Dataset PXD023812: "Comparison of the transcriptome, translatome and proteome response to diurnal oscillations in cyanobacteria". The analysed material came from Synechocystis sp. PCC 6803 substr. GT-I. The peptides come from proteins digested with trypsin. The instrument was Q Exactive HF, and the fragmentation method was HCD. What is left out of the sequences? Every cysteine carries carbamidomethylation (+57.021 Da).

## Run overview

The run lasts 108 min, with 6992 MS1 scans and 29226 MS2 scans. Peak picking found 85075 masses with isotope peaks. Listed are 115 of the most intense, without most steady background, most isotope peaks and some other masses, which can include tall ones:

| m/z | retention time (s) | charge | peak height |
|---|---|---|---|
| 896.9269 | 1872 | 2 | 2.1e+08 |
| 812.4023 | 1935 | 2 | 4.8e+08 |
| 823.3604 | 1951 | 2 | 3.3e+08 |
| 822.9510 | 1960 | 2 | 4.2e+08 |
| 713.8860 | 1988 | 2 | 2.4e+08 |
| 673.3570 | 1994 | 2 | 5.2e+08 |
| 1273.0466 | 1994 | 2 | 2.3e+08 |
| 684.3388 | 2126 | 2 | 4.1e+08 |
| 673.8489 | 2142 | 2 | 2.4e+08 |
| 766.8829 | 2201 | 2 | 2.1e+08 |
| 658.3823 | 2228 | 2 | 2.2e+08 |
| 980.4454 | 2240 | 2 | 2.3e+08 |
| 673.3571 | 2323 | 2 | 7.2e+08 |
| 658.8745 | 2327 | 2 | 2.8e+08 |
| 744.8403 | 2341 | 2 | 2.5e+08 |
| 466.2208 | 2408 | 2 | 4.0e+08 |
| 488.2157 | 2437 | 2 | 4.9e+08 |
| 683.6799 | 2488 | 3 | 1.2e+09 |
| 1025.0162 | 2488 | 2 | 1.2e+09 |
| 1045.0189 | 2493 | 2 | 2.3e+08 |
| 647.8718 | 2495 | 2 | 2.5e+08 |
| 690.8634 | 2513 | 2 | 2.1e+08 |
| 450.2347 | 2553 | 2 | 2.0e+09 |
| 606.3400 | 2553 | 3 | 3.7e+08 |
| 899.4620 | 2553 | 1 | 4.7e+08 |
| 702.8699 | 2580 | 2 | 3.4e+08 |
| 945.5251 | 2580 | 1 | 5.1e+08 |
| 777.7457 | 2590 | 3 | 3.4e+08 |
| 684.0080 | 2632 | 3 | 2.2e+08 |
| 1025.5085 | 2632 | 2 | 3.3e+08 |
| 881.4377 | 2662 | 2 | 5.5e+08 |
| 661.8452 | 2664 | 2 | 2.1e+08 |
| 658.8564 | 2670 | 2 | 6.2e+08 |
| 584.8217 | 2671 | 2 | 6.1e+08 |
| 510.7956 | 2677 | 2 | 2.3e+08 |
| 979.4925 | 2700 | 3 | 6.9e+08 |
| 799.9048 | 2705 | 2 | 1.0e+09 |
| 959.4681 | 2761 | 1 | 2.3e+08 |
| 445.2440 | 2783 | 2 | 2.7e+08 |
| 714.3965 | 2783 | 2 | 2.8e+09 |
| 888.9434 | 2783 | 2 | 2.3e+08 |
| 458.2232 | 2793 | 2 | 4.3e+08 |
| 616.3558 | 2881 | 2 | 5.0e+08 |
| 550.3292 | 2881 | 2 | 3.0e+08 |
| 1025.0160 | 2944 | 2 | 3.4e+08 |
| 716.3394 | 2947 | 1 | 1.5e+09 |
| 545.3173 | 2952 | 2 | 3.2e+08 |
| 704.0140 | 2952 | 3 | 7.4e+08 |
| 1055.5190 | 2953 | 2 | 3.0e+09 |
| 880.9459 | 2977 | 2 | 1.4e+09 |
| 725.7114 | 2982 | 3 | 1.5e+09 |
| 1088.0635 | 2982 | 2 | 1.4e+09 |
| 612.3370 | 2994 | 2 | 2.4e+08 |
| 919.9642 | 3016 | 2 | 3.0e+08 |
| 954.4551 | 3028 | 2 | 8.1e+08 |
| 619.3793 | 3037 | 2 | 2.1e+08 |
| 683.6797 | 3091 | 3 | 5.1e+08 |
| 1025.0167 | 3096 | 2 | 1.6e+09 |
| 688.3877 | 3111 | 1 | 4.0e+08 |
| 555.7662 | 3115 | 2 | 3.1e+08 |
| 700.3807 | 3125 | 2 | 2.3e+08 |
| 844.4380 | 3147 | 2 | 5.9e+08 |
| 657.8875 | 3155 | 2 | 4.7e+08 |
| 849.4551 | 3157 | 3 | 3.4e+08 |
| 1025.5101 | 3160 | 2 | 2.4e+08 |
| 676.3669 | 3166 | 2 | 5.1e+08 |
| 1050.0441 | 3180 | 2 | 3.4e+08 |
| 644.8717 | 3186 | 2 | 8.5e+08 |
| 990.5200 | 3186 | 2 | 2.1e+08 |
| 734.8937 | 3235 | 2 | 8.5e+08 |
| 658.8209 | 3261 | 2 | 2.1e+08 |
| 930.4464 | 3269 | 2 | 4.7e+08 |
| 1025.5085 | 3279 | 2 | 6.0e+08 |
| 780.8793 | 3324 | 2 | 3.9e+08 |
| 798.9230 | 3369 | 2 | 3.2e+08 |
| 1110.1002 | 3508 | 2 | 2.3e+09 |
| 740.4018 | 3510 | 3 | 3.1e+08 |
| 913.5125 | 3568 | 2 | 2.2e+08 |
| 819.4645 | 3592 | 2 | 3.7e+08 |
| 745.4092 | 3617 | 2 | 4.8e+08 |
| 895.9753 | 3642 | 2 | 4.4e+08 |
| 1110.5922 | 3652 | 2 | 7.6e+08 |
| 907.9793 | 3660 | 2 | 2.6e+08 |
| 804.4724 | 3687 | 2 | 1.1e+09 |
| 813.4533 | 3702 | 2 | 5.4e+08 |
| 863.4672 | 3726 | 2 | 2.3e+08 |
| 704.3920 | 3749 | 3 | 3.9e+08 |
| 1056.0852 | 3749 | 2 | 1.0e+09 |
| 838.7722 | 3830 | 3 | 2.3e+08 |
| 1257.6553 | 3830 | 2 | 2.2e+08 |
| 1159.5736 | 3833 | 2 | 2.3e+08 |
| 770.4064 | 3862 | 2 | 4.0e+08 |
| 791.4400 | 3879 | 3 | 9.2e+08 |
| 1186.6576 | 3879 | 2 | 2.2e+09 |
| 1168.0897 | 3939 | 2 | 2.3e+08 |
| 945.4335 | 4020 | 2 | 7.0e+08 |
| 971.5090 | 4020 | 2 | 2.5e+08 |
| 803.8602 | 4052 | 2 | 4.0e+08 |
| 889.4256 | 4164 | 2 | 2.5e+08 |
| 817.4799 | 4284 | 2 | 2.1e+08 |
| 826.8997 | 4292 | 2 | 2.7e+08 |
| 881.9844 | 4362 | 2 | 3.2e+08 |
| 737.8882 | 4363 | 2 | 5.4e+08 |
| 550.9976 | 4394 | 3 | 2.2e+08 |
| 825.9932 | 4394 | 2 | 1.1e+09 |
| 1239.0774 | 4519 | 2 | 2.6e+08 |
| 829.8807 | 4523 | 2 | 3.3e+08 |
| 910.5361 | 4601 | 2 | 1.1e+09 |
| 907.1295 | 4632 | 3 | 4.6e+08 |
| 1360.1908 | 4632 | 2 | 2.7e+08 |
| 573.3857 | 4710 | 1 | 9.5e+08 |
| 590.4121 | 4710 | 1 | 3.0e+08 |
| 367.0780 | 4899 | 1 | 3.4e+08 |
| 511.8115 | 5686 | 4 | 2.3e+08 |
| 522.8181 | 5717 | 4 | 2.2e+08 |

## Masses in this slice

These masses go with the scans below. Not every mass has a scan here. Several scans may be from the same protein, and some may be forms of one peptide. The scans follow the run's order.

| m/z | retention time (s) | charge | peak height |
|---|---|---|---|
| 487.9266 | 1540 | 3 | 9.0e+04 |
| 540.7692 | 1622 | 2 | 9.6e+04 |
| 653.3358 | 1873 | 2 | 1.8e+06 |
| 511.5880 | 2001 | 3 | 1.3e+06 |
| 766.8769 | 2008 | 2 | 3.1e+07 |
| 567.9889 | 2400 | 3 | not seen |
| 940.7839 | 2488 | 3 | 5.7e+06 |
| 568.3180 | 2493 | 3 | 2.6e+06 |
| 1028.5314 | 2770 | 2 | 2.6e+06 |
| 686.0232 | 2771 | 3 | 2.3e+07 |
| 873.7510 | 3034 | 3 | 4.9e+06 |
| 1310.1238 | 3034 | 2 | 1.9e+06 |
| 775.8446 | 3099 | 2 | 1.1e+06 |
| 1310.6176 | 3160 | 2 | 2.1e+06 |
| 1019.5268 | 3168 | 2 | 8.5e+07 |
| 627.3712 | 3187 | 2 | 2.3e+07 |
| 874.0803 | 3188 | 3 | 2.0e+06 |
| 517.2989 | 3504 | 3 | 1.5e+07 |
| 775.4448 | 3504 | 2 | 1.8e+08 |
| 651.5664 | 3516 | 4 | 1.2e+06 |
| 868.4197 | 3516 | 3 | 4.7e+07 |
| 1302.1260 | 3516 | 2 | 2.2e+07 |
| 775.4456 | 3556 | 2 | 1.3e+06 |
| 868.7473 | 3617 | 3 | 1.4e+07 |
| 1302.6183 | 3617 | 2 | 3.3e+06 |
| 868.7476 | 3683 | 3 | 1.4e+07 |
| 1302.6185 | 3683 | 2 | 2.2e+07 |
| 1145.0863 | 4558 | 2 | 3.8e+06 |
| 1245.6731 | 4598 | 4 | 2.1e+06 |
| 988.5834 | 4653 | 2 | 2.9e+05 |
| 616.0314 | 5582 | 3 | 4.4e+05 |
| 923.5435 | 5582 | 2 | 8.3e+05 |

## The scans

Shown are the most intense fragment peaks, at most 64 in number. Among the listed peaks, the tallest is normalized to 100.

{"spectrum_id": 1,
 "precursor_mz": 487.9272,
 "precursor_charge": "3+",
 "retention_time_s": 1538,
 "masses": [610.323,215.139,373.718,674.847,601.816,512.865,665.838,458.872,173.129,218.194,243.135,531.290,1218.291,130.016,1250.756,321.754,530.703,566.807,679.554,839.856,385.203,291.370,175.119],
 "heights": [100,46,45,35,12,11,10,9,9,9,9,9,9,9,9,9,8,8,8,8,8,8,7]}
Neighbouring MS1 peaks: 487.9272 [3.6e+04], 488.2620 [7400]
Best hit: LESATVDSLGSARR, 90%
Protein: Chaperonin GroEL 1 (groEL1, Q05972)
Interpreted peaks: 175.119 y1 | 215.139 a2 | 243.135 b2 | 373.718 y7 2+ | 531.290 y10 2+ | 566.807 y11 2+ | 601.816 y12-NH3 2+ | 610.323 y12 2+ | 665.838 y13-H2O 2+ | 674.847 y13 2+

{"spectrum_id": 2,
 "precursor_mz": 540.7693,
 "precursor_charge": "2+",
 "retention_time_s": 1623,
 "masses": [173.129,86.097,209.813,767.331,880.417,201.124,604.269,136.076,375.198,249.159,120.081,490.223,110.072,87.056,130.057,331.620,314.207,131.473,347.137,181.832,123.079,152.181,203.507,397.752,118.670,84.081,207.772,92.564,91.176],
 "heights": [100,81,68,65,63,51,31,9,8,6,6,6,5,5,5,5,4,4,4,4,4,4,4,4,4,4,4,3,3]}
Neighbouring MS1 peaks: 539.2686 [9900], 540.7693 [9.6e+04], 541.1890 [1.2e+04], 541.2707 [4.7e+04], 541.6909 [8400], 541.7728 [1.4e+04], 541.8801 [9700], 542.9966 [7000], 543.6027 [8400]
Best hit: SIIYNDEAR, 99%
Protein: Chaperonin GroEL 1 (groEL1, Q05972)
Interpreted peaks: 86.097 immonium L/I | 87.056 immonium N | 136.076 immonium Y | 173.129 a2 | 201.124 b2 | 314.207 b3 | 375.198 y3 | 490.223 y4 | 604.269 y5 | 767.331 y6 | 880.417 y7

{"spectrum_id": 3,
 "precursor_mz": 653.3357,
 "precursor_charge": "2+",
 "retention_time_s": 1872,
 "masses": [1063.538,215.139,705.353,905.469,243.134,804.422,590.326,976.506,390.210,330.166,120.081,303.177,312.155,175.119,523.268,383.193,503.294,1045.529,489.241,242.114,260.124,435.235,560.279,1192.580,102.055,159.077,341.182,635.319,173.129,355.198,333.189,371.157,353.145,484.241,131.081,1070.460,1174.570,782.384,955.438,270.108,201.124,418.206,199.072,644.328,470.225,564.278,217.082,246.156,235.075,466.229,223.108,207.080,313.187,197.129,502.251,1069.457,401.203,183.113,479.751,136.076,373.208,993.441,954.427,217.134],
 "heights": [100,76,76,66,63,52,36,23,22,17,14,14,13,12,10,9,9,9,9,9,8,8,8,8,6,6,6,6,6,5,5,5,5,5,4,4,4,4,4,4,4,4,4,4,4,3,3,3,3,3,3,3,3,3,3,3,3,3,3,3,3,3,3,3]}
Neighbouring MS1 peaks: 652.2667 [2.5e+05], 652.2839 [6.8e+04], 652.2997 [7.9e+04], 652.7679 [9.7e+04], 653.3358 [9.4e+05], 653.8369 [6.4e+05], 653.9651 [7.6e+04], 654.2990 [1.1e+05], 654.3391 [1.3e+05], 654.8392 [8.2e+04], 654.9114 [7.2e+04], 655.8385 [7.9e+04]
Best hit: LESATVDSLGSAR, 99%
Protein: Chaperonin GroEL 1 (groEL1, Q05972)
Interpreted peaks: 102.055 immonium E | 131.081 SA-CO internal | 159.077 SA internal | 173.129 TV-CO internal | 175.119 y1 | 183.113 TV-H2O internal | 199.072 ES-H2O internal | 201.124 TV internal | 215.139 a2 | 217.082 ES internal | 242.114 SAT-H2O internal | 243.134 b2 | 246.156 y2 | 260.124 SAT internal | 312.155 b3-H2O | 330.166 b3 | 333.189 y3 | 373.208 a4 | 383.193 b4-H2O | 390.210 y4 | 401.203 b4 | 479.751 y10-H2O 2+ | 484.241 b5-H2O | 502.251 b5 | 503.294 y5 | 523.268 y11-H2O 2+ | 590.326 y6 | 644.328 parent-H2O 2+ | 705.353 y7 | 804.422 y8 | 905.469 y9 | 976.506 y10 | 1045.529 y11-H2O | 1063.538 y11 | 1174.570 y12-H2O | 1192.580 y12

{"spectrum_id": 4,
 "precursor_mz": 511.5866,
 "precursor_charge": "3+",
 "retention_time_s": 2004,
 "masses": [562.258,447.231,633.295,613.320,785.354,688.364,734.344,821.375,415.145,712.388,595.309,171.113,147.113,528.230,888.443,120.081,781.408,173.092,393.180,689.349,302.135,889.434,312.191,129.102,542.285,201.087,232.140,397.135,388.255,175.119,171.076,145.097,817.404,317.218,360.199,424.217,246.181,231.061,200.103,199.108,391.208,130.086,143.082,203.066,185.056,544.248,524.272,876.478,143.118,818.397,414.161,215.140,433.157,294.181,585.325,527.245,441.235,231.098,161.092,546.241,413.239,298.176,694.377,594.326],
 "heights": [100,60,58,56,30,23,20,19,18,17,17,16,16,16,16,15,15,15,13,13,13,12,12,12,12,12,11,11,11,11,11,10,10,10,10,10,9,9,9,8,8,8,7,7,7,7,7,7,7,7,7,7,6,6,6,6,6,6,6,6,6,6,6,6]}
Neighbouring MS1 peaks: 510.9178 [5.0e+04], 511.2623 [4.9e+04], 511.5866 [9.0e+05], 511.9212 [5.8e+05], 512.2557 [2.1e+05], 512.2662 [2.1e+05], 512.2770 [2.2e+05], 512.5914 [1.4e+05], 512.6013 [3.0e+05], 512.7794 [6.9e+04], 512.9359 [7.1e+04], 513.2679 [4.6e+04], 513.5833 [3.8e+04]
Best hit: DN(deam)TTIVAEGNEAAVK, 98%
Protein: Chaperonin GroEL 1 (groEL1, Q05972)
Interpreted peaks: 129.102 y1-H2O | 130.086 y1-NH3 | 147.113 y1 | 203.066 a2 | 231.061 b2 | 246.181 y2 | 317.218 y3 | 388.255 y4 | 413.239 IVAE internal | 415.145 b4-H2O | 433.157 b4 | 528.230 b5-H2O | 542.285 y11-NH3 2+ | 546.241 b5 | 688.364 y7 | 817.404 y8 | 888.443 y9

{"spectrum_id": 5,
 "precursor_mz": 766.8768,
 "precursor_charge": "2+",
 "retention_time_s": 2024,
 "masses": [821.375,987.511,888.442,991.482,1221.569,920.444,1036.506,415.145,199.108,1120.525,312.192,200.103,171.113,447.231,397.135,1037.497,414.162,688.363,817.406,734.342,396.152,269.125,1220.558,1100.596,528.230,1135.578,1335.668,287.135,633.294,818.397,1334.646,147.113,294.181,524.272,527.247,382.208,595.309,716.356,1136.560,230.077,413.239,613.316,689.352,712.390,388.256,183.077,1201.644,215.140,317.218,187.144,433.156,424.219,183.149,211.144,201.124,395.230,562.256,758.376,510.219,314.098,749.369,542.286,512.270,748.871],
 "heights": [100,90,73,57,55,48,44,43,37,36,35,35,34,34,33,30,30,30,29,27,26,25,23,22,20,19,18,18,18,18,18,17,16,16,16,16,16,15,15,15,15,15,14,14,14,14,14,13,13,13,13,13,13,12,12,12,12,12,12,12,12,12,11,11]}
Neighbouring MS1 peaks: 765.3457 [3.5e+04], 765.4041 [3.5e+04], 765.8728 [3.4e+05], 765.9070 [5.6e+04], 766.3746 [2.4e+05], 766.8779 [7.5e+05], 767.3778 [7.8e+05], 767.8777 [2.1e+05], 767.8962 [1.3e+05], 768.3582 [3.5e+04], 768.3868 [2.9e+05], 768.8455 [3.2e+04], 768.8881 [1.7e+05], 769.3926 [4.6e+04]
The same neutral mass as scan 4, at another charge and at about the same time. Shared peaks include scan 4's b4, y1, y3, y4, y7, y8 and y9.
Best hit: DN(deam)TTIVAEGNEAAVK, 80%; else anything else, 20%
Protein: Chaperonin GroEL 1 (groEL1, Q05972), if the peptide is right
Interpreted peaks: 147.113 y1 | 314.098 b3-H2O | 317.218 y3 | 388.256 y4 | 413.239 IVAE internal | 415.145 b4-H2O | 433.156 b4 | 528.230 b5-H2O | 542.286 y11-NH3 2+ | 688.363 y7 | 817.406 y8 | 888.442 y9 | 987.511 y10 | 1100.596 y11 | 1201.644 y12

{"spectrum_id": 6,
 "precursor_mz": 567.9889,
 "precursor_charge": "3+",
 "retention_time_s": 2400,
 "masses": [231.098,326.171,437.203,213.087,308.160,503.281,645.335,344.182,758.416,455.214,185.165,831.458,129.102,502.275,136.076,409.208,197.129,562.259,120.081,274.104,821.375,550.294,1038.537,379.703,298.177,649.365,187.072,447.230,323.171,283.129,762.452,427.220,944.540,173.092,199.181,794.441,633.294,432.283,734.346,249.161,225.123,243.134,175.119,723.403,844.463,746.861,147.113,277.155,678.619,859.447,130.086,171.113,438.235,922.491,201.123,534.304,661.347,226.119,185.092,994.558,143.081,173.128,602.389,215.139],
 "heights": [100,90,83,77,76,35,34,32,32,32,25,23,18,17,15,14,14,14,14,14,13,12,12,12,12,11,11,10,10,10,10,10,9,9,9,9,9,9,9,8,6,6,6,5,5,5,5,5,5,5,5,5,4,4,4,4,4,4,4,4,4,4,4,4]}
Best hit: KFGSPQIINDGITIAK, 90%
Protein: Chaperonin GroEL 1 (groEL1, Q05972)
Interpreted peaks: 120.081 immonium F | 129.102 y1-H2O | 130.086 y1-NH3 | 147.113 y1 | 201.123 y2-NH3 | 323.171 b6 2+ | 432.283 y4 | 602.389 y6 | 645.335 b6 | 758.416 b7 | 831.458 y8 | 944.540 y9

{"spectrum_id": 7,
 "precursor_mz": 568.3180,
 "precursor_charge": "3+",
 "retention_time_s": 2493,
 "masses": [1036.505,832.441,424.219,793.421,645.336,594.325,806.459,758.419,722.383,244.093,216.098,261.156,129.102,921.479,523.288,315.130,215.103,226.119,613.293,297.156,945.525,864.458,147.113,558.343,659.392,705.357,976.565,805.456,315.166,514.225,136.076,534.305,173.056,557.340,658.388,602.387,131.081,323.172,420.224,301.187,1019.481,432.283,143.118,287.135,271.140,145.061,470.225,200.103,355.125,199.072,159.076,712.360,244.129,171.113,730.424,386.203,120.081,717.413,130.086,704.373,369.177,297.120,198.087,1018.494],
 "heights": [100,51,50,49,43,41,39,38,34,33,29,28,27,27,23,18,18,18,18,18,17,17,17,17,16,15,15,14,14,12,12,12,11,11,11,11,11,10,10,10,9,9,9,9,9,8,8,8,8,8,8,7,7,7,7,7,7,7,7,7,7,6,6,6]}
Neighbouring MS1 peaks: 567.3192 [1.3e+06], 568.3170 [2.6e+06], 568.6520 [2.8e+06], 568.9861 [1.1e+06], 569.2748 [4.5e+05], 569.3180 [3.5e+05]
Against scan 6, the neutral mass is about 0.99 Da heavier. Recurring here: that scan's b6, b6 2+, b7, y1, y4 and y6. Shifted by that mass: that scan's y8 to 832.441, y9 to 945.525.
Best hit: KFGSPQIIN(deam)DGITIAK, 99%
Protein: Chaperonin GroEL 1 (groEL1, Q05972)
Interpreted peaks: 120.081 immonium F | 129.102 y1-H2O | 130.086 y1-NH3 | 147.113 y1 | 323.172 b6 2+ | 420.224 b4 | 432.283 y4 | 602.387 y6 | 645.336 b6 | 717.413 y7 | 730.424 a7 | 758.419 b7 | 832.441 y8 | 945.525 y9

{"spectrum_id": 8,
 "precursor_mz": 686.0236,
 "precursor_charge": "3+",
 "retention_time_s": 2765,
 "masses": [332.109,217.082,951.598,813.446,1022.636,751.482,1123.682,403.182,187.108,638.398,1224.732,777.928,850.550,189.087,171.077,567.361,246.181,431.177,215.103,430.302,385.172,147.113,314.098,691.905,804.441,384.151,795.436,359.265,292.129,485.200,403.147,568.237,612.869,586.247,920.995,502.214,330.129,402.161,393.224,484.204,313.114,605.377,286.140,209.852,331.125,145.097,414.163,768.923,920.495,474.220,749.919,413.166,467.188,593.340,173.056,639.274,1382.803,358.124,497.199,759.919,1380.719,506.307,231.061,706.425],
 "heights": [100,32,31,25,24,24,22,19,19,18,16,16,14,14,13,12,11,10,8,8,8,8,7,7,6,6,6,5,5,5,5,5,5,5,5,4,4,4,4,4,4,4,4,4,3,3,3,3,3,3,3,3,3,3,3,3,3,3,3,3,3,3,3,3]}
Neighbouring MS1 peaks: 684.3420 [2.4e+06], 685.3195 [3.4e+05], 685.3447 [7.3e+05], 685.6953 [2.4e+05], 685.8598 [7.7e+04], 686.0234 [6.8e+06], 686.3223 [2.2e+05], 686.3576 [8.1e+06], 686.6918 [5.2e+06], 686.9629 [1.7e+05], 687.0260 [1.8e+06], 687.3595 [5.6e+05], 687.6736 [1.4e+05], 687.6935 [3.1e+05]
Best hit: TN(deam)DVAGDGTTTATVLAHAIVK, 95%
Protein: Chaperonin GroEL 1 (groEL1, Q05972)
Interpreted peaks: 147.113 y1 | 173.056 GD internal | 187.108 DV-CO internal | 189.087 a2 | 215.103 DV internal | 217.082 b2 | 231.061 N(deam)D internal | 246.181 y2 | 286.140 DVA internal | 314.098 b3-H2O | 330.129 N(deam)DV internal | 331.125 GDGT internal | 332.109 b3 | 359.265 y3 | 393.224 LAHA internal | 403.182 a4 | 413.166 b4-H2O | 430.302 y4 | 431.177 b4 | 474.220 a5 | 484.204 b5-H2O | 502.214 b5 | 567.361 y5 | 612.869 y12 2+ | 638.398 y6 | 691.905 y14 2+ | 751.482 y7 | 768.923 y16-H2O 2+ | 777.928 y16 2+ | 804.441 y17-H2O 2+ | 813.446 y17 2+ | 850.550 y8 | 920.495 y19 2+ | 920.995 y19 2+ isotope | 951.598 y9 | 1022.636 y10 | 1123.682 y11 | 1224.732 y12 | 1382.803 y14

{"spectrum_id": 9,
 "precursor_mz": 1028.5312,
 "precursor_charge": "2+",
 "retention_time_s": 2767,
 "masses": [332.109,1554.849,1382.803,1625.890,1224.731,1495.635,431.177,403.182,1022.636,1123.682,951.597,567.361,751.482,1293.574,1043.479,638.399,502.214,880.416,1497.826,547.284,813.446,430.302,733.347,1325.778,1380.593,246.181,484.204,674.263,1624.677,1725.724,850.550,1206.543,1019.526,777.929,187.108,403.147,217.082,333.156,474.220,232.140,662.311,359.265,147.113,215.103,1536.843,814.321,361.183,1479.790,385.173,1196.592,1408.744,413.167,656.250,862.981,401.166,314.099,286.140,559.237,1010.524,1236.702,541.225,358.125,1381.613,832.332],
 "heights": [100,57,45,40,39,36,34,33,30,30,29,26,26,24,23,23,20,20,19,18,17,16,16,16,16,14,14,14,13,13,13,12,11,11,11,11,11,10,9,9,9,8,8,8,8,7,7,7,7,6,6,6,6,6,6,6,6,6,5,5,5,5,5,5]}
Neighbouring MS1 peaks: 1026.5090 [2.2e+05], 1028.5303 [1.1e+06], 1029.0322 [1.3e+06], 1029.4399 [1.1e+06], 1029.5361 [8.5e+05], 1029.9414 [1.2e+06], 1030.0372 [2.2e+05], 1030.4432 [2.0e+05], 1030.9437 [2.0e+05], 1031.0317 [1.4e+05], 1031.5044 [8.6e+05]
Same neutral mass as scan 8, at another charge and at about the same time. Recurring here: that scan's y8, y9, y10, y11, y12, y14, y16 2+ and y17 2+.
Best hit: TN(deam)DVAGDGTTTATVLAHAIVK, 98%
Protein: Chaperonin GroEL 1 (groEL1, Q05972)
Interpreted peaks: 147.113 y1 | 187.108 DV-CO internal | 215.103 DV internal | 217.082 b2 | 246.181 y2 | 286.140 DVA internal | 314.099 b3-H2O | 332.109 b3 | 359.265 y3 | 401.166 N(deam)DVA internal | 403.182 a4 | 413.167 b4-H2O | 430.302 y4 | 431.177 b4 | 474.220 a5 | 484.204 b5-H2O | 502.214 b5 | 541.225 b6-H2O | 559.237 b6 | 567.361 y5 | 638.399 y6 | 656.250 b7-H2O | 674.263 b7 | 751.482 y7 | 777.929 y16 2+ | 813.446 y17 2+ | 814.321 b9-H2O | 832.332 b9 | 850.550 y8 | 862.981 y18 2+ | 951.597 y9 | 1019.526 parent-H2O 2+ | 1022.636 y10 | 1123.682 y11 | 1224.731 y12 | 1325.778 y13 | 1382.803 y14 | 1497.826 y15 | 1536.843 y16-H2O | 1554.849 y16 | 1625.890 y17

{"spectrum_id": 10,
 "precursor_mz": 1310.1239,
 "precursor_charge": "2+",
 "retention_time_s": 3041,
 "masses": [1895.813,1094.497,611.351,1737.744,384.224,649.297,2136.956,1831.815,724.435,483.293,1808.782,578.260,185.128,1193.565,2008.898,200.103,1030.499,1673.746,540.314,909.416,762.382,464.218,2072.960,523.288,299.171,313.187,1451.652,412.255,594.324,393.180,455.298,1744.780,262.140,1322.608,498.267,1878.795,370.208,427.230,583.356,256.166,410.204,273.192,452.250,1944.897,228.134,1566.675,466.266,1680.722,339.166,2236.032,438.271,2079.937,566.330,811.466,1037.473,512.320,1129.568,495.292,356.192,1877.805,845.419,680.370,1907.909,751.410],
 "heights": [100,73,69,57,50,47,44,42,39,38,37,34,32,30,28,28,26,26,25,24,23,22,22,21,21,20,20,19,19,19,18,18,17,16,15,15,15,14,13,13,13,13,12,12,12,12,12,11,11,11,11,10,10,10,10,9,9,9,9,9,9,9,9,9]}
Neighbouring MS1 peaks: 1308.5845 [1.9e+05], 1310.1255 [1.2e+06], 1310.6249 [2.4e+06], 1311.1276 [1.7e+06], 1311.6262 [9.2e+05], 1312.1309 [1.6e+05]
Best hit: AIAQVGAISAGNDEEVGQM(ox)IANAMDK, 99%
Protein: Chaperonin GroEL 1 (groEL1, Q05972)
Interpreted peaks: 185.128 b2 | 200.103 AQ internal | 228.134 QV internal | 256.166 b3 | 262.140 y2 | 299.171 AQV internal | 313.187 IAQ internal | 356.192 AQVG internal | 370.208 IANA internal | 384.224 b4 | 393.180 y3 | 412.255 IAQV internal | 455.298 a5 | 464.218 y4 | 466.266 b5-NH3 | 483.293 b5 | 512.320 a6 | 523.288 b6-NH3 | 540.314 b6 | 578.260 y5 | 583.356 a7 | 594.324 b7-NH3 | 611.351 b7 | 649.297 y6 | 724.435 b8 | 762.382 y7 | 811.466 b9 | 845.419 y8-CH4SO | 909.416 y8 | 1030.499 y10-CH4SO | 1037.473 y9 | 1094.497 y10 | 1129.568 y11-CH4SO | 1193.565 y11 | 1322.608 y12 | 1451.652 y13 | 1566.675 y14 | 1673.746 y16-CH4SO | 1680.722 y15 | 1737.744 y16 | 1744.780 y17-CH4SO | 1808.782 y17 | 1831.815 y18-CH4SO | 1877.805 y18-H2O | 1878.795 y18-NH3 | 1895.813 y18 | 1944.897 y19-CH4SO | 2008.898 y19 | 2072.960 y21-CH4SO | 2079.937 y20 | 2136.956 y21 | 2236.032 y22

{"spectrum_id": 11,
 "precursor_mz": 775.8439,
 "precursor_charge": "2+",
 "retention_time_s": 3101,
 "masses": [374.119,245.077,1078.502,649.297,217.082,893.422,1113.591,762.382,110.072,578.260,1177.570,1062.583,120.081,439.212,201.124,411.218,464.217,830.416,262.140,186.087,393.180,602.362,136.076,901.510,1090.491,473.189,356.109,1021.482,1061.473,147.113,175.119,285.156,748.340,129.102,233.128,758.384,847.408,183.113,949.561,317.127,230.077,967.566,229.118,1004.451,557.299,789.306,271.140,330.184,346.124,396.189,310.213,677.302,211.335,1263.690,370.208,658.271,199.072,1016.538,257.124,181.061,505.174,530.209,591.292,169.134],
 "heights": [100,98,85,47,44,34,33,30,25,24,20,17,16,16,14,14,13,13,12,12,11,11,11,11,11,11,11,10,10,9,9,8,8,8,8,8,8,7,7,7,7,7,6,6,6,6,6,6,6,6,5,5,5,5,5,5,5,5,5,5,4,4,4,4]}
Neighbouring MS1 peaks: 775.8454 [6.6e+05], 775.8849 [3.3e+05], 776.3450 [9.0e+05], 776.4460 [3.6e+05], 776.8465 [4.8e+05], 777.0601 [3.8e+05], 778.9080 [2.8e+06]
Compared with scan 10, this peptide measures about 1068.56 Da lighter. Recurring here: scan 10's y2, y3, y4, y5, y6 and y7.
Best hit: DEEVGQMIANAMDK, 99%
Protein: Chaperonin GroEL 1 (groEL1, Q05972)
Interpreted peaks: 129.102 y1-H2O | 147.113 y1 | 186.087 GQ internal | 201.124 EV-CO internal | 217.082 a2 | 229.118 EV internal | 245.077 b2 | 257.124 ANA internal | 262.140 y2 | 285.156 VGQ internal | 317.127 GQM internal | 346.124 a3 | 356.109 b3-H2O | 370.208 IANA internal | 374.119 b3 | 393.180 y3 | 464.217 y4 | 473.189 b4 | 530.209 b5 | 578.260 y5 | 649.297 y6 | 658.271 b6 | 762.382 y7 | 789.306 b7 | 893.422 y8 | 1004.451 y9-NH3 | 1021.482 y9 | 1061.473 y10-NH3 | 1078.502 y10 | 1177.570 y11

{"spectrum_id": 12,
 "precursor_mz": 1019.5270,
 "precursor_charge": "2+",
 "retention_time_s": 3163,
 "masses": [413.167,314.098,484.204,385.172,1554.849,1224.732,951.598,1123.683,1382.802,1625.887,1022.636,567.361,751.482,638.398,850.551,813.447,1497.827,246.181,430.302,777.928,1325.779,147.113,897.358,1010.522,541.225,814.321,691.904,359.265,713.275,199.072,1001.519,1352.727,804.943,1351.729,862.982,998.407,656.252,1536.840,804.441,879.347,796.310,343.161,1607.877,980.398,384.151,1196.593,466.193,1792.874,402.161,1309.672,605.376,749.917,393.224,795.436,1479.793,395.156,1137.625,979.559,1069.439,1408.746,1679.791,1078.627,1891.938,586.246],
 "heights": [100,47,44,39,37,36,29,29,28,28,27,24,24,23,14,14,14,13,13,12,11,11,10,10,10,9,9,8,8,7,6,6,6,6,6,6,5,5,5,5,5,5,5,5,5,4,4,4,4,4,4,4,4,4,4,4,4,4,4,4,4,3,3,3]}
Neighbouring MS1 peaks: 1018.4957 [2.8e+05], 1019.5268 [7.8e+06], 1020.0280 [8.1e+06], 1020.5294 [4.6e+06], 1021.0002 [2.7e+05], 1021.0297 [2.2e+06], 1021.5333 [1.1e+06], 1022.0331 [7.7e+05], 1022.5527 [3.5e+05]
Compared with scan 9, the neutral mass is about 18.01 Da lighter. Recurring here: scan 9's y13, y14, y15, y16, y16 2+, y17, y17 2+ and y18 2+. Shifted by that mass: scan 9's b2 to 199.072, b3 to 314.098, b4 to 413.167, b5 to 484.204, b6 to 541.225.
Best hit: TN(-nh3)DVAGDGTTTATVLAHAIVK, 75%; else anything else, 25%
Protein: Chaperonin GroEL 1 (groEL1, Q05972), if the peptide is right
Interpreted peaks: 147.113 y1 | 199.072 b2 | 246.181 y2 | 314.098 b3 | 343.161 DVAG internal | 359.265 y3 | 385.172 a4 | 393.224 LAHA internal | 395.156 b4-H2O | 413.167 b4 | 430.302 y4 | 466.193 b5-H2O | 484.204 b5 | 541.225 b6 | 567.361 y5 | 638.398 y6 | 656.252 b7 | 691.904 y14 2+ | 713.275 b8 | 751.482 y7 | 777.928 y16 2+ | 796.310 b9-H2O | 804.441 y17-H2O 2+ | 804.943 y17-H2O 2+ isotope | 813.447 y17 2+ | 814.321 b9 | 850.551 y8 | 862.982 y18 2+ | 897.358 b10-H2O | 951.598 y9 | 998.407 b11-H2O | 1010.522 parent-H2O 2+ | 1022.636 y10 | 1069.439 b12-H2O | 1123.683 y11 | 1224.732 y12 | 1325.779 y13 | 1382.802 y14 | 1497.827 y15 | 1536.840 y16-H2O | 1554.849 y16 | 1607.877 y17-H2O | 1625.887 y17 | 1679.791 b18 | 1792.874 b19 | 1891.938 b20

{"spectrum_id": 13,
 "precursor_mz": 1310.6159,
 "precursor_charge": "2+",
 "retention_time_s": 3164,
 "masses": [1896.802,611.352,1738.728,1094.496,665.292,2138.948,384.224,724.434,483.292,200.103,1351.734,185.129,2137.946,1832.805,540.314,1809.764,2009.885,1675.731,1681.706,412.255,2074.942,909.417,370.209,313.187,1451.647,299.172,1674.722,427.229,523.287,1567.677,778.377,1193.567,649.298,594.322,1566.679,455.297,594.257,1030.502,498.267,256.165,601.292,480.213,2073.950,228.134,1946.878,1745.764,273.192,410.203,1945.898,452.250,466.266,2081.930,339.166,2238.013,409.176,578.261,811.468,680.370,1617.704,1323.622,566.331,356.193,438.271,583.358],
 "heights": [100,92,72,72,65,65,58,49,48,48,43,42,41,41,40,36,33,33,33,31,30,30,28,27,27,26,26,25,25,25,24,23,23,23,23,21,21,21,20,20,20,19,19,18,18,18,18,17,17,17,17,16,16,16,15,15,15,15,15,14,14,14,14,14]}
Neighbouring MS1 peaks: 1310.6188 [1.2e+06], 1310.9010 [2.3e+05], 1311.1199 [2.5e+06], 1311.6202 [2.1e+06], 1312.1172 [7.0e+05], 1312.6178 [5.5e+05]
Against scan 10, this peptide measures about 0.98 Da heavier. The peaks in common include scan 10's b7, b8, b9, y8, y10, y11, y13 and y14. Shifted by that mass: scan 10's y15 to 1681.706, y16 to 1738.728, y17 to 1809.764, y18 to 1896.802, y19 to 2009.885.
Best hit: AIAQVGAISAGN(deam)DEEVGQMIANAM(ox)DK, 98%
Protein: Chaperonin GroEL 1 (groEL1, Q05972)
Interpreted peaks: 185.129 b2 | 200.103 AQ internal | 228.134 QV internal | 256.165 b3 | 299.172 AQV internal | 313.187 IAQ internal | 356.193 AQVG internal | 370.209 IANA internal | 384.224 b4 | 409.176 y3 | 412.255 IAQV internal | 455.297 a5 | 466.266 b5-NH3 | 480.213 y4 | 483.292 b5 | 523.287 b6-NH3 | 540.314 b6 | 583.358 a7 | 594.257 y5 | 594.322 b7-NH3 | 601.292 y6-CH4SO | 611.352 b7 | 665.292 y6 | 724.434 b8 | 778.377 y7 | 811.468 b9 | 909.417 y8 | 1030.502 y10-CH4SO | 1094.496 y10 | 1193.567 y11 | 1451.647 y13 | 1566.679 y14 | 1567.677 y14 isotope | 1617.704 y15-CH4SO | 1674.722 y16-CH4SO | 1675.731 y16-CH4SO isotope | 1681.706 y15 | 1738.728 y16 | 1745.764 y17-CH4SO | 1809.764 y17 | 1832.805 y18-CH4SO | 1896.802 y18 | 2009.885 y19 | 2073.950 y21-CH4SO | 2074.942 y21-CH4SO isotope | 2137.946 y21 | 2138.948 y21 isotope

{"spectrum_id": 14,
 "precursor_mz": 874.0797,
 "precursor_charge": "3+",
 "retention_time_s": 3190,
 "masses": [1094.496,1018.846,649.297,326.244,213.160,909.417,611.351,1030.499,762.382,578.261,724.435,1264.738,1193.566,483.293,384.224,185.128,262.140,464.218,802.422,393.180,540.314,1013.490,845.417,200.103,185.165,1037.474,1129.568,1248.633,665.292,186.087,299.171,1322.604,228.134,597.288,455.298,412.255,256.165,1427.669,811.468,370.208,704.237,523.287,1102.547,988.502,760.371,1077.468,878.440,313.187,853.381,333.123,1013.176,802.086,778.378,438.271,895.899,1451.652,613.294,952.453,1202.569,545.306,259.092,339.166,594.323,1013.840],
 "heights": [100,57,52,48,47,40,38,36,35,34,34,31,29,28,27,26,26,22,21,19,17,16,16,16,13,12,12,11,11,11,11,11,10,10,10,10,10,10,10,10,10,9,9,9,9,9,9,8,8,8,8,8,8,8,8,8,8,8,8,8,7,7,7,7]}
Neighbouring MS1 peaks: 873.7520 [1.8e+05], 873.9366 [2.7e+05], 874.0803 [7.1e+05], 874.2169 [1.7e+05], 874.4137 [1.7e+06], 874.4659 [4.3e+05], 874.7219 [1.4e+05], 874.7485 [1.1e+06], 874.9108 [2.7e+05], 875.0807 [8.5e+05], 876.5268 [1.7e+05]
Same neutral mass as scan 13, at another charge and at about the same time. A modification may sit on another residue here, which would move the fragments between the two sites. Shared peaks include scan 13's b6, b7, b8, b9, y8, y10, y11 and y13.
Best hit: AIAQVGAISAGN(deam)DEEVGQM(ox)IANAMDK, 90%
Protein: Chaperonin GroEL 1 (groEL1, Q05972)
Interpreted peaks: 185.128 b2 | 186.087 GQ internal | 200.103 AQ internal | 228.134 QV internal | 256.165 b3 | 259.092 EE internal | 262.140 y2 | 299.171 AQV internal | 313.187 IAQ internal | 333.123 GQM(ox) internal | 370.208 IANA internal | 384.224 b4 | 393.180 y3 | 412.255 IAQV internal | 455.298 a5 | 464.218 y4 | 483.293 b5 | 523.287 b6-NH3 | 540.314 b6 | 578.261 y5 | 594.323 b7-NH3 | 597.288 y11 2+ | 611.351 b7 | 649.297 y6 | 724.435 b8 | 762.382 y7 | 811.468 b9 | 845.417 y8-CH4SO | 909.417 y8 | 1030.499 y10-CH4SO | 1037.474 y9 | 1077.468 y10-NH3 | 1094.496 y10 | 1129.568 y11-CH4SO | 1193.566 y11 | 1322.604 y12 | 1427.669 b15 | 1451.652 y13

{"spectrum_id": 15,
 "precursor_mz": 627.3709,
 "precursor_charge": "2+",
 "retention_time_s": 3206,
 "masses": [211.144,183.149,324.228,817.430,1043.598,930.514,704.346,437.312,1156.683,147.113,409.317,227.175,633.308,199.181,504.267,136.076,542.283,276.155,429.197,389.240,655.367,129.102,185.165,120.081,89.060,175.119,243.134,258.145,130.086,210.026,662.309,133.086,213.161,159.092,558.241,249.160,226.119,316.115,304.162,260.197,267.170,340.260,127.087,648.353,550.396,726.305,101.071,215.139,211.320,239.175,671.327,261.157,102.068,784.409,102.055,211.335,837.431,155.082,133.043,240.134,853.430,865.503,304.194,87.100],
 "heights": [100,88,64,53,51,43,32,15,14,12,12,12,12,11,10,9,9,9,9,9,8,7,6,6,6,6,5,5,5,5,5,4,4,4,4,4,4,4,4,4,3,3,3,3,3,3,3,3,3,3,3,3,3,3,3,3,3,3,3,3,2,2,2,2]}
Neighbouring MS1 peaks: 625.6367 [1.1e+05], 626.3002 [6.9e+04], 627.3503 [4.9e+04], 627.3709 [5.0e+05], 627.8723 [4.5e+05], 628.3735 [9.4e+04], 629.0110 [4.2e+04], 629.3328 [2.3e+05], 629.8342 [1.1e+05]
Best hit: PLLIIAEDIEK, 99%
Protein: Chaperonin GroEL 1 (groEL1, Q05972)
Interpreted peaks: 102.055 immonium E | 129.102 y1-H2O | 130.086 y1-NH3 | 147.113 y1 | 183.149 a2 | 199.181 LL-CO internal | 211.144 b2 | 215.139 IE-CO internal | 227.175 LL internal | 243.134 IE internal | 258.145 y2-H2O | 276.155 y2 | 316.115 AED internal | 324.228 b3 | 340.260 LLI internal | 389.240 y3 | 409.317 a4 | 429.197 IAED internal | 437.312 b4 | 504.267 y4 | 550.396 b5 | 633.308 y5 | 704.346 y6 | 817.430 y7 | 865.503 b8 | 930.514 y8 | 1043.598 y9 | 1156.683 y10

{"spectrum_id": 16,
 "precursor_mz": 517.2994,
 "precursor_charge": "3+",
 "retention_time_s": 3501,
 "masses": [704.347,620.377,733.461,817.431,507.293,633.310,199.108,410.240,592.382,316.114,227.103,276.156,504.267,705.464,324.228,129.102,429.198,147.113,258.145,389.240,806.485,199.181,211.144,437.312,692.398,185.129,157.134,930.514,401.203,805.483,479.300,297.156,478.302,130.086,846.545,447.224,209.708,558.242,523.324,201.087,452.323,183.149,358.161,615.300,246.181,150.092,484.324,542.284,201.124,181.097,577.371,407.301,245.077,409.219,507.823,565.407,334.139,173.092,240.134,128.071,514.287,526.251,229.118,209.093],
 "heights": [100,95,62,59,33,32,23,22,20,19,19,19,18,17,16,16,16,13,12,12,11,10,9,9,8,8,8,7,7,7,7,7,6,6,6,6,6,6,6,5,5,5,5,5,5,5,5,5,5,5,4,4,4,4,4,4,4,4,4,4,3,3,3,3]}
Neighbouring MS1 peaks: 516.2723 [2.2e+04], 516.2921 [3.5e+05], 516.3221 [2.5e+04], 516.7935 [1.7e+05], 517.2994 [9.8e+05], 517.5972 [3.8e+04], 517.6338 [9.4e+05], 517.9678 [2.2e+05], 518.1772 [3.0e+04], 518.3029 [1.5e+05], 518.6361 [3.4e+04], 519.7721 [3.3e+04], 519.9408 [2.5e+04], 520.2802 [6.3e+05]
Compared with scan 15, the neutral mass is about 296.15 Da heavier. Shared peaks include that scan's y1, y2, y3, y4, y5, y6, y7 and y8. Shifted by that mass: scan 15's b2 to 507.293 (b5 here), b3 to 620.377 (b6 here), b4 to 733.461 (b7 here), b5 to 846.545 (b8 here).
Best hit: (pyro)-QGKPLLIIAEDIEK, 99%
Protein: Chaperonin GroEL 1 (groEL1, Q05972)
Interpreted peaks: 129.102 y1-H2O | 130.086 y1-NH3 | 147.113 y1 | 157.134 IA-CO internal | 173.092 AE-CO internal | 183.149 PL-CO internal | 185.129 IA internal | 201.087 AE internal | 201.124 DI-CO internal | 211.144 PL internal | 229.118 DI internal | 245.077 ED internal | 258.145 y2-H2O | 276.156 y2 | 297.156 b3 | 316.114 AED internal | 324.228 PLL internal | 358.161 EDI internal | 389.240 y3 | 409.219 y7 2+ | 429.198 IAED internal | 437.312 PLLI internal | 452.323 KPLL internal | 479.300 a5 | 504.267 y4 | 507.293 b5 | 592.382 a6 | 615.300 y5-H2O | 620.377 b6 | 633.310 y5 | 704.347 y6 | 705.464 a7 | 733.461 b7 | 817.431 y7 | 846.545 b8 | 930.514 y8

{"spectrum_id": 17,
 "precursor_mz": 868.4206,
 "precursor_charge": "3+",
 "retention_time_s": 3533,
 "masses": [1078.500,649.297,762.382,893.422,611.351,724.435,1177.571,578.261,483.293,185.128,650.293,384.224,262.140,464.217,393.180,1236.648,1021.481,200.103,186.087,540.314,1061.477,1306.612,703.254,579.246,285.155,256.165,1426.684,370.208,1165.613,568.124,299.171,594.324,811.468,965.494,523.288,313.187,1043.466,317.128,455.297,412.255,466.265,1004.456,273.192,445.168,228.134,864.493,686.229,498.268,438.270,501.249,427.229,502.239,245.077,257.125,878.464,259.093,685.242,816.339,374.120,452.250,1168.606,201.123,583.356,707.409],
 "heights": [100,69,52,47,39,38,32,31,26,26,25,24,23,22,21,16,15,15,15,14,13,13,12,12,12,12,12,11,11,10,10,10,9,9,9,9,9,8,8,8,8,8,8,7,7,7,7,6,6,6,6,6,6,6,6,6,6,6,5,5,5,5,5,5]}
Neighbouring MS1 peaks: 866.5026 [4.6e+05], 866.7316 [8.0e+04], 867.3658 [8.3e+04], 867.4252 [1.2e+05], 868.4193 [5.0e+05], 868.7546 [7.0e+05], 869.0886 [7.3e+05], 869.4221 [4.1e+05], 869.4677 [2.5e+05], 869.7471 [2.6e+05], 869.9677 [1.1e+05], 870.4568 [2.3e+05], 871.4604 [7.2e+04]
Relative to scan 10, the neutral mass is about 15.99 Da lighter. Recurring here: that scan's b8, b9, y2, y3, y4, y5, y6 and y7. Moved by the same mass: scan 10's y8 to 893.422, y9 to 1021.481, y10 to 1078.500, y11 to 1177.571, y12 to 1306.612.
Best hit: AIAQVGAISAGNDEEVGQMIANAMDK, 99%
Protein: Chaperonin GroEL 1 (groEL1, Q05972)
Interpreted peaks: 185.128 b2 | 186.087 GQ internal | 200.103 AQ internal | 201.123 IS internal | 228.134 QV internal | 245.077 DE internal | 256.165 b3 | 257.125 ANA internal | 259.093 EE internal | 262.140 y2 | 285.155 QVG internal | 299.171 AQV internal | 313.187 IAQ internal | 317.128 GQM internal | 370.208 IANA internal | 374.120 DEE internal | 384.224 b4 | 393.180 y3 | 412.255 IAQV internal | 455.297 a5 | 464.217 y4 | 466.265 b5-NH3 | 483.293 b5 | 502.239 y9-H2O 2+ | 523.288 b6-NH3 | 540.314 b6 | 578.261 y5 | 583.356 a7 | 594.324 b7-NH3 | 611.351 b7 | 649.297 y6 | 707.409 b8-NH3 | 724.435 b8 | 762.382 y7 | 811.468 b9 | 864.493 b10-H2O | 893.422 y8 | 1004.456 y9-NH3 | 1021.481 y9 | 1061.477 y10-NH3 | 1078.500 y10 | 1168.606 b13 | 1177.571 y11 | 1306.612 y12 | 1426.684 b15

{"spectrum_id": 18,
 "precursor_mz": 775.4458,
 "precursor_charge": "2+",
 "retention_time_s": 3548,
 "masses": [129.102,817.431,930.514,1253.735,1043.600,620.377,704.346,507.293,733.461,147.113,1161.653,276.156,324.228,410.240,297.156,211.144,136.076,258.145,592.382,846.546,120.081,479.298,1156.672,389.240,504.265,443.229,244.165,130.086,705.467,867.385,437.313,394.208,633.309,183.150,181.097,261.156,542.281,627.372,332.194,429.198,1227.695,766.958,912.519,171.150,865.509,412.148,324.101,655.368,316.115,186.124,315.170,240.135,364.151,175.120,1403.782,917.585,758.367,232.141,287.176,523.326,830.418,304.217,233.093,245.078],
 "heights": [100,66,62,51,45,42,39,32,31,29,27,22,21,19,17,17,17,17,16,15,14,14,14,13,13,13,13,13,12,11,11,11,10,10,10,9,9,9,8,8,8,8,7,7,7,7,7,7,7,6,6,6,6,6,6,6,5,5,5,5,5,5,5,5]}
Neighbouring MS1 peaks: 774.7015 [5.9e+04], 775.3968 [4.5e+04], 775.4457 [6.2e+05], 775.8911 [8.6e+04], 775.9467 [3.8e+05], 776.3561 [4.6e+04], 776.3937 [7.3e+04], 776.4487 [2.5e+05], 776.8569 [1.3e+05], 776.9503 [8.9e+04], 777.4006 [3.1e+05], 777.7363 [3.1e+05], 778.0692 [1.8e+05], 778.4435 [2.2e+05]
Same neutral mass as scan 16, in a different charge state. Shared peaks include that scan's y1, y2, y3, y4, y5, y6, y7 and y8.
Best hit: (pyro)-QGKPLLIIAEDIEK, 99%
Protein: Chaperonin GroEL 1 (groEL1, Q05972)
Interpreted peaks: 129.102 y1-H2O | 130.086 y1-NH3 | 147.113 y1 | 183.150 PL-CO internal | 186.124 GK internal | 211.144 PL internal | 245.078 ED internal | 258.145 y2-H2O | 276.156 y2 | 297.156 b3 | 316.115 AED internal | 324.228 PLL internal | 389.240 y3 | 394.208 b4 | 429.198 IAED internal | 437.313 PLLI internal | 479.298 a5 | 504.265 y4 | 507.293 b5 | 592.382 a6 | 620.377 b6 | 627.372 y11 2+ | 633.309 y5 | 704.346 y6 | 705.467 a7 | 733.461 b7 | 817.431 y7 | 846.546 b8 | 917.585 b9 | 930.514 y8 | 1043.600 y9 | 1161.653 b11 | 1253.735 y11 | 1403.782 b13

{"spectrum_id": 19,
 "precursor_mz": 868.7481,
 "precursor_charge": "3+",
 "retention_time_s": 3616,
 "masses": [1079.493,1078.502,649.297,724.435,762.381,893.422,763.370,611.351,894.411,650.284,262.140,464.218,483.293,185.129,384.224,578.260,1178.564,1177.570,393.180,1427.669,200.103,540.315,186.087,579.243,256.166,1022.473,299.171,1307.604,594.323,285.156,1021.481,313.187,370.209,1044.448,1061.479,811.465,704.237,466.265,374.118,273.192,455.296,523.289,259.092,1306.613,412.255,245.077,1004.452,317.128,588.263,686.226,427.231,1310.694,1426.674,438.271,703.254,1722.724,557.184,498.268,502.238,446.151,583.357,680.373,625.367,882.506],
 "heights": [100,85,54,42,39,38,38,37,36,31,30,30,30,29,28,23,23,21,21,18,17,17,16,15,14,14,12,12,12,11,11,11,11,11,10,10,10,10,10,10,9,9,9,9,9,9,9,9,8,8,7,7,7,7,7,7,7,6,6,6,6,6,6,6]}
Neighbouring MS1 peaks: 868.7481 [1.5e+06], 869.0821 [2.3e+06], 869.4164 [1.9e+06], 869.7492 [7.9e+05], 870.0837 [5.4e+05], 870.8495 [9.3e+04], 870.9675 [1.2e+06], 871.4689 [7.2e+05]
Compared with scan 17, the neutral mass is about 0.98 Da heavier. Shared peaks include that scan's y5, y6, y7, y8, y9, y10, y11 and y12. Shifted by that mass: scan 17's b15 to 1427.669.
Best hit: AIAQVGAISAGN(deam)DEEVGQMIANAMDK, 95%
Protein: Chaperonin GroEL 1 (groEL1, Q05972)
Interpreted peaks: 185.129 b2 | 186.087 GQ internal | 200.103 AQ internal | 245.077 DE internal | 256.166 b3 | 259.092 EE internal | 262.140 y2 | 285.156 QVG internal | 299.171 AQV internal | 313.187 IAQ internal | 317.128 GQM internal | 370.209 IANA internal | 374.118 DEE internal | 384.224 b4 | 393.180 y3 | 412.255 IAQV internal | 455.296 a5 | 464.218 y4 | 466.265 b5-NH3 | 483.293 b5 | 502.238 y9-H2O 2+ | 523.289 b6-NH3 | 540.315 b6 | 578.260 y5 | 583.357 a7 | 594.323 b7-NH3 | 611.351 b7 | 649.297 y6 | 724.435 b8 | 762.381 y7 | 811.465 b9 | 882.506 b10 | 893.422 y8 | 1004.452 y9-NH3 | 1021.481 y9 | 1061.479 y21 2+ | 1078.502 y10 | 1177.570 y11 | 1178.564 y11 isotope | 1306.613 y12 | 1427.669 b15 | 1722.724 y16

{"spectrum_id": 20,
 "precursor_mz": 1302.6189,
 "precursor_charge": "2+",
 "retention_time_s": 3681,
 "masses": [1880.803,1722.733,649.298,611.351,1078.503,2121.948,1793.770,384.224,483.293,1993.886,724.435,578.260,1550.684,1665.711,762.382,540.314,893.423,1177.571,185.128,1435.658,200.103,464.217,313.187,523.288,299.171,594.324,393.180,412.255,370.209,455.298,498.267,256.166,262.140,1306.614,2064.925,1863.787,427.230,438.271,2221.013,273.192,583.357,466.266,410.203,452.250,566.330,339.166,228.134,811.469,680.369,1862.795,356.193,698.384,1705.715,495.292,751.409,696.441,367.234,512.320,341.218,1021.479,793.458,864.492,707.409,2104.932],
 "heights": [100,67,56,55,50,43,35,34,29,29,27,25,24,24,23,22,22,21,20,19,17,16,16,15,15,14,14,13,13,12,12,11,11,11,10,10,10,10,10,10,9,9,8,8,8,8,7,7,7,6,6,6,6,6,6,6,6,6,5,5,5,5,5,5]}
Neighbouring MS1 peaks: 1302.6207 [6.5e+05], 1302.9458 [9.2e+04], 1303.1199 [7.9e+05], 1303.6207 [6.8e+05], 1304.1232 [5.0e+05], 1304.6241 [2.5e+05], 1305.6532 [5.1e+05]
The same neutral mass as scan 19, in a different charge state. Recurring here: that scan's y6, y7, y8, y9, y10, y11, y12 and y16.
Best hit: AIAQVGAISAGN(deam)DEEVGQMIANAMDK, 98%
Protein: Chaperonin GroEL 1 (groEL1, Q05972)
Interpreted peaks: 185.128 b2 | 200.103 AQ internal | 228.134 QV internal | 256.166 b3 | 262.140 y2 | 299.171 AQV internal | 313.187 IAQ internal | 341.218 VGAI internal | 356.193 AQVG internal | 370.209 IANA internal | 384.224 b4 | 393.180 y3 | 412.255 IAQV internal | 455.298 a5 | 464.217 y4 | 466.266 b5-NH3 | 483.293 b5 | 512.320 a6 | 523.288 b6-NH3 | 540.314 b6 | 578.260 y5 | 583.357 a7 | 594.324 b7-NH3 | 611.351 b7 | 649.298 y6 | 696.441 a8 | 707.409 b8-NH3 | 724.435 b8 | 762.382 y7 | 793.458 b9-H2O | 811.469 b9 | 864.492 b10-H2O | 893.423 y8 | 1021.479 y9 | 1078.503 y10 | 1177.571 y11 | 1306.614 y12 | 1435.658 y13 | 1550.684 y14 | 1665.711 y15 | 1705.715 y16-NH3 | 1722.733 y16 | 1793.770 y17 | 1862.795 y18-H2O | 1863.787 y18-NH3 | 1880.803 y18 | 1993.886 y19 | 2064.925 y20 | 2104.932 y21-NH3 | 2121.948 y21 | 2221.013 y22

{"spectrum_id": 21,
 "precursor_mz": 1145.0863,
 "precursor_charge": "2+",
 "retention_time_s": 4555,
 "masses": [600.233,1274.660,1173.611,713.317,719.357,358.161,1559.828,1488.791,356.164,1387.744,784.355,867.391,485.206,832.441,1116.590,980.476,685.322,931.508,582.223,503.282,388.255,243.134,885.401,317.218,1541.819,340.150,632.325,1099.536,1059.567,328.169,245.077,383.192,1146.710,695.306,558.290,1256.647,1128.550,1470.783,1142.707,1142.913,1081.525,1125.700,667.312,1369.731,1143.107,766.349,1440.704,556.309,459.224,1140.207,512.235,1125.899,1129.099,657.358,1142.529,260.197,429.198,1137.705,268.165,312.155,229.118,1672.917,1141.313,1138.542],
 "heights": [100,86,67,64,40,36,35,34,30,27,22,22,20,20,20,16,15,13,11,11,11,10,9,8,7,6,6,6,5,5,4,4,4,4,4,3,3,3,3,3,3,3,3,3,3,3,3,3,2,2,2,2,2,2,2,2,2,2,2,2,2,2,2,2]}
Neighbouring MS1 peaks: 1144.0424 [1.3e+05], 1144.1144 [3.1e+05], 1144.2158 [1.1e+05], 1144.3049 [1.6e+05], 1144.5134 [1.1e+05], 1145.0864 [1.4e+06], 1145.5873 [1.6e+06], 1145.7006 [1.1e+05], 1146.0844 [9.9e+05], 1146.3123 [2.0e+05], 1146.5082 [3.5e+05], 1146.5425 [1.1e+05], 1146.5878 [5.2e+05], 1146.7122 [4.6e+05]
Best hit: QMLEDIATLTGGQVISEDAGLK, 99%
Protein: Chaperonin GroEL 1 (groEL1, Q05972)
Interpreted peaks: 229.118 DI internal | 243.134 LE internal | 245.077 ED internal | 260.197 y2 | 317.218 y3 | 340.150 LED-H2O internal | 356.164 b3-NH3 | 358.161 LED internal | 388.255 y4 | 429.198 EDIA internal | 485.206 b4-NH3 | 503.282 y5 | 600.233 b5-NH3 | 632.325 y6 | 713.317 b6-NH3 | 719.357 y7 | 784.355 b7-NH3 | 832.441 y8 | 885.401 b8-NH3 | 931.508 y9 | 1059.567 y10 | 1099.536 b10-NH3 | 1116.590 y11 | 1173.611 y12 | 1256.647 y13-H2O | 1274.660 y13 | 1369.731 y14-H2O | 1387.744 y14 | 1440.704 b14-NH3 | 1470.783 y15-H2O | 1488.791 y15 | 1541.819 y16-H2O | 1559.828 y16 | 1672.917 y17

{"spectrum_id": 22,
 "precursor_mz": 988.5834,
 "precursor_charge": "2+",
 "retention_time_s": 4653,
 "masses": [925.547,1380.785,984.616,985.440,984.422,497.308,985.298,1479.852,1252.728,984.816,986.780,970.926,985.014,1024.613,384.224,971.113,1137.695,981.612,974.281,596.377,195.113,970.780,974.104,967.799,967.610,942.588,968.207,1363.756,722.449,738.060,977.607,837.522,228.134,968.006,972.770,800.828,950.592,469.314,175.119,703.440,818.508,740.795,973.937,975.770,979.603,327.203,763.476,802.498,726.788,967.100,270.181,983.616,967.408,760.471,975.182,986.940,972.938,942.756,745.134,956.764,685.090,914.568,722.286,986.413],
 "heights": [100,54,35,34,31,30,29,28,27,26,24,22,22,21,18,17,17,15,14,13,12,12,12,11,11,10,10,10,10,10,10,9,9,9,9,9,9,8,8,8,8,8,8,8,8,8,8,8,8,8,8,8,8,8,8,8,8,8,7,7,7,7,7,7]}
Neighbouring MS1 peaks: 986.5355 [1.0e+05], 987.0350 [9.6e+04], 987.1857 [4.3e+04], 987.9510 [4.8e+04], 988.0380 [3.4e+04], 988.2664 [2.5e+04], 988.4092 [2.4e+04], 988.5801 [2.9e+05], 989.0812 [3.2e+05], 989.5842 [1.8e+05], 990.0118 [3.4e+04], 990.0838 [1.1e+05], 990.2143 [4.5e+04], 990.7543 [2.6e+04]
Best hit: K(fo)INLVQDLVPILEQVAR, 90%
Protein: Chaperonin GroEL 1 (groEL1, Q05972)
Interpreted peaks: 175.119 y1 | 270.181 b2 | 327.203 NLV internal | 384.224 b3 | 469.314 a4 | 497.308 b4 | 596.377 b5 | 925.547 y8 | 1024.613 y9 | 1137.695 y10 | 1252.728 y11 | 1363.756 y12-NH3 | 1380.785 y12 | 1479.852 y13

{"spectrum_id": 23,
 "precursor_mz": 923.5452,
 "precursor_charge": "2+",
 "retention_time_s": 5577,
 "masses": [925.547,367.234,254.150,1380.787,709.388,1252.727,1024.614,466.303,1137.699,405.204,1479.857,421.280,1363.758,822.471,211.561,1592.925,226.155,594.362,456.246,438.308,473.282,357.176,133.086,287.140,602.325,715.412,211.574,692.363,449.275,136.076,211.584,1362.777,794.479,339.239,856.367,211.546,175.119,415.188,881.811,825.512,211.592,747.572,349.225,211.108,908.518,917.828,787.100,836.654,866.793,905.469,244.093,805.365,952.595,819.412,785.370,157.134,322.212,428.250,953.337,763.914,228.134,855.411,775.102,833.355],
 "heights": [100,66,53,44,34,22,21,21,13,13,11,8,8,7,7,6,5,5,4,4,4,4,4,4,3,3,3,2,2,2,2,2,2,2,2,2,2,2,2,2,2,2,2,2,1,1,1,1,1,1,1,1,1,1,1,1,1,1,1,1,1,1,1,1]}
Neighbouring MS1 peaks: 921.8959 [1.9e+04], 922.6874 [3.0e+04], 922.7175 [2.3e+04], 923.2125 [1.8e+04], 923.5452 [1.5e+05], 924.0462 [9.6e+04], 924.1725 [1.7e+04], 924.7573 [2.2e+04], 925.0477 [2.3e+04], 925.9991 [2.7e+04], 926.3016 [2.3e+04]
Compared with scan 22, the neutral mass is about 130.08 Da lighter. Shared peaks include that scan's y1, y8, y9, y10, y11, y12 and y13. Moved by the same mass: that scan's b3 to 254.150 (b2 here), b4 to 367.234 (b3 here), b5 to 466.303 (b4 here).
Best hit: (+26)-INLVQDLVPILEQVAR, 85%; else anything else, 15%
Protein: Chaperonin GroEL 1 (groEL1, Q05972)
Interpreted peaks: 175.119 y1 | 226.155 a2 | 228.134 NL internal | 244.093 QD internal | 254.150 b2 | 339.239 a3 | 349.225 b3-H2O | 357.176 QDL internal | 367.234 b3 | 438.308 a4 | 449.275 b4-NH3 | 456.246 LVQD internal | 466.303 b4 | 473.282 y4 | 594.362 b5 | 602.325 y5 | 692.363 b6-NH3 | 709.388 b6 | 715.412 y6 | 794.479 a7 | 822.471 b7 | 908.518 y8-NH3 | 925.547 y8 | 1024.614 y9 | 1137.699 y10 | 1252.727 y11 | 1362.777 y12-H2O | 1363.758 y12-NH3 | 1380.787 y12 | 1479.857 y13 | 1592.925 y14

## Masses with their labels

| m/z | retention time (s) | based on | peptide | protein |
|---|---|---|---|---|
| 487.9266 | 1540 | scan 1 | LESATVDSLGSARR | groEL1 |
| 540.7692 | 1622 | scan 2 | SIIYNDEAR | groEL1 |
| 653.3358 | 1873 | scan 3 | LESATVDSLGSAR | groEL1 |
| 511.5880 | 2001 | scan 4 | DN(deam)TTIVAEGNEAAVK | groEL1 |
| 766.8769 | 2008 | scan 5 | DN(deam)TTIVAEGNEAAVK (uncertain) | groEL1, if the peptide is right |
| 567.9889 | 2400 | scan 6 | KFGSPQIINDGITIAK | groEL1 |
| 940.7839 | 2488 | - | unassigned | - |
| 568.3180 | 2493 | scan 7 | KFGSPQIIN(deam)DGITIAK | groEL1 |
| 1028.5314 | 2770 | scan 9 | TN(deam)DVAGDGTTTATVLAHAIVK | groEL1 |
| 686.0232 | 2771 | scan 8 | TN(deam)DVAGDGTTTATVLAHAIVK | groEL1 |
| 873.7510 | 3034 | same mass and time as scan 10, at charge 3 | AIAQVGAISAGNDEEVGQM(ox)IANAMDK | groEL1 |
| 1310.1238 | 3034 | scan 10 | AIAQVGAISAGNDEEVGQM(ox)IANAMDK | groEL1 |
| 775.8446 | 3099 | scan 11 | DEEVGQMIANAMDK | groEL1 |
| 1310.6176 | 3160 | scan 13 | AIAQVGAISAGN(deam)DEEVGQMIANAM(ox)DK | groEL1 |
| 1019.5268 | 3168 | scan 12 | TN(-nh3)DVAGDGTTTATVLAHAIVK (uncertain) | groEL1, if the peptide is right |
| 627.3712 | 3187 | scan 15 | PLLIIAEDIEK | groEL1 |
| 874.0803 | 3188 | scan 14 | AIAQVGAISAGN(deam)DEEVGQM(ox)IANAMDK | groEL1 |
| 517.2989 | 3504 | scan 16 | (pyro)-QGKPLLIIAEDIEK | groEL1 |
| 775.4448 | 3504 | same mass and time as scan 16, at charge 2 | (pyro)-QGKPLLIIAEDIEK | groEL1 |
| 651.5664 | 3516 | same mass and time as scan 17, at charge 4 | AIAQVGAISAGNDEEVGQMIANAMDK | groEL1 |
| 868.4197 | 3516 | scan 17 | AIAQVGAISAGNDEEVGQMIANAMDK | groEL1 |
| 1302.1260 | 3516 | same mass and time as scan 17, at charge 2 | AIAQVGAISAGNDEEVGQMIANAMDK | groEL1 |
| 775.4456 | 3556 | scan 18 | (pyro)-QGKPLLIIAEDIEK | groEL1 |
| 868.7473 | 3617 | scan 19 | AIAQVGAISAGN(deam)DEEVGQMIANAMDK | groEL1 |
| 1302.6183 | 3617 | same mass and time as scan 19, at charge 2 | AIAQVGAISAGN(deam)DEEVGQMIANAMDK | groEL1 |
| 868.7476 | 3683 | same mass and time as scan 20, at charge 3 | AIAQVGAISAGN(deam)DEEVGQMIANAMDK | groEL1 |
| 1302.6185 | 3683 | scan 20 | AIAQVGAISAGN(deam)DEEVGQMIANAMDK | groEL1 |
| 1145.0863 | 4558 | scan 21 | QMLEDIATLTGGQVISEDAGLK | groEL1 |
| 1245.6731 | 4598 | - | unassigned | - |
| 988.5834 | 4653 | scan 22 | K(fo)INLVQDLVPILEQVAR | groEL1 |
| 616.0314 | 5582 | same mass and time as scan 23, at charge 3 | (+26)-INLVQDLVPILEQVAR | groEL1 |
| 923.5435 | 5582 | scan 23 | (+26)-INLVQDLVPILEQVAR | groEL1 |

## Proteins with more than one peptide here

- Scans 1, 2, 3, 4, 6, 7, 8, 9, 10, 11, 13, 14, 15, 16, 17, 18, 19, 20, 21, 22 and 23: 13 peptides of Chaperonin GroEL 1 (groEL1, Q05972). These scans cover residues 4-12, 42-57, 80-100, 142-167, 225-255, 286-321 and 327-341 of its 541 residues. Scans 5 and 12 may belong here too.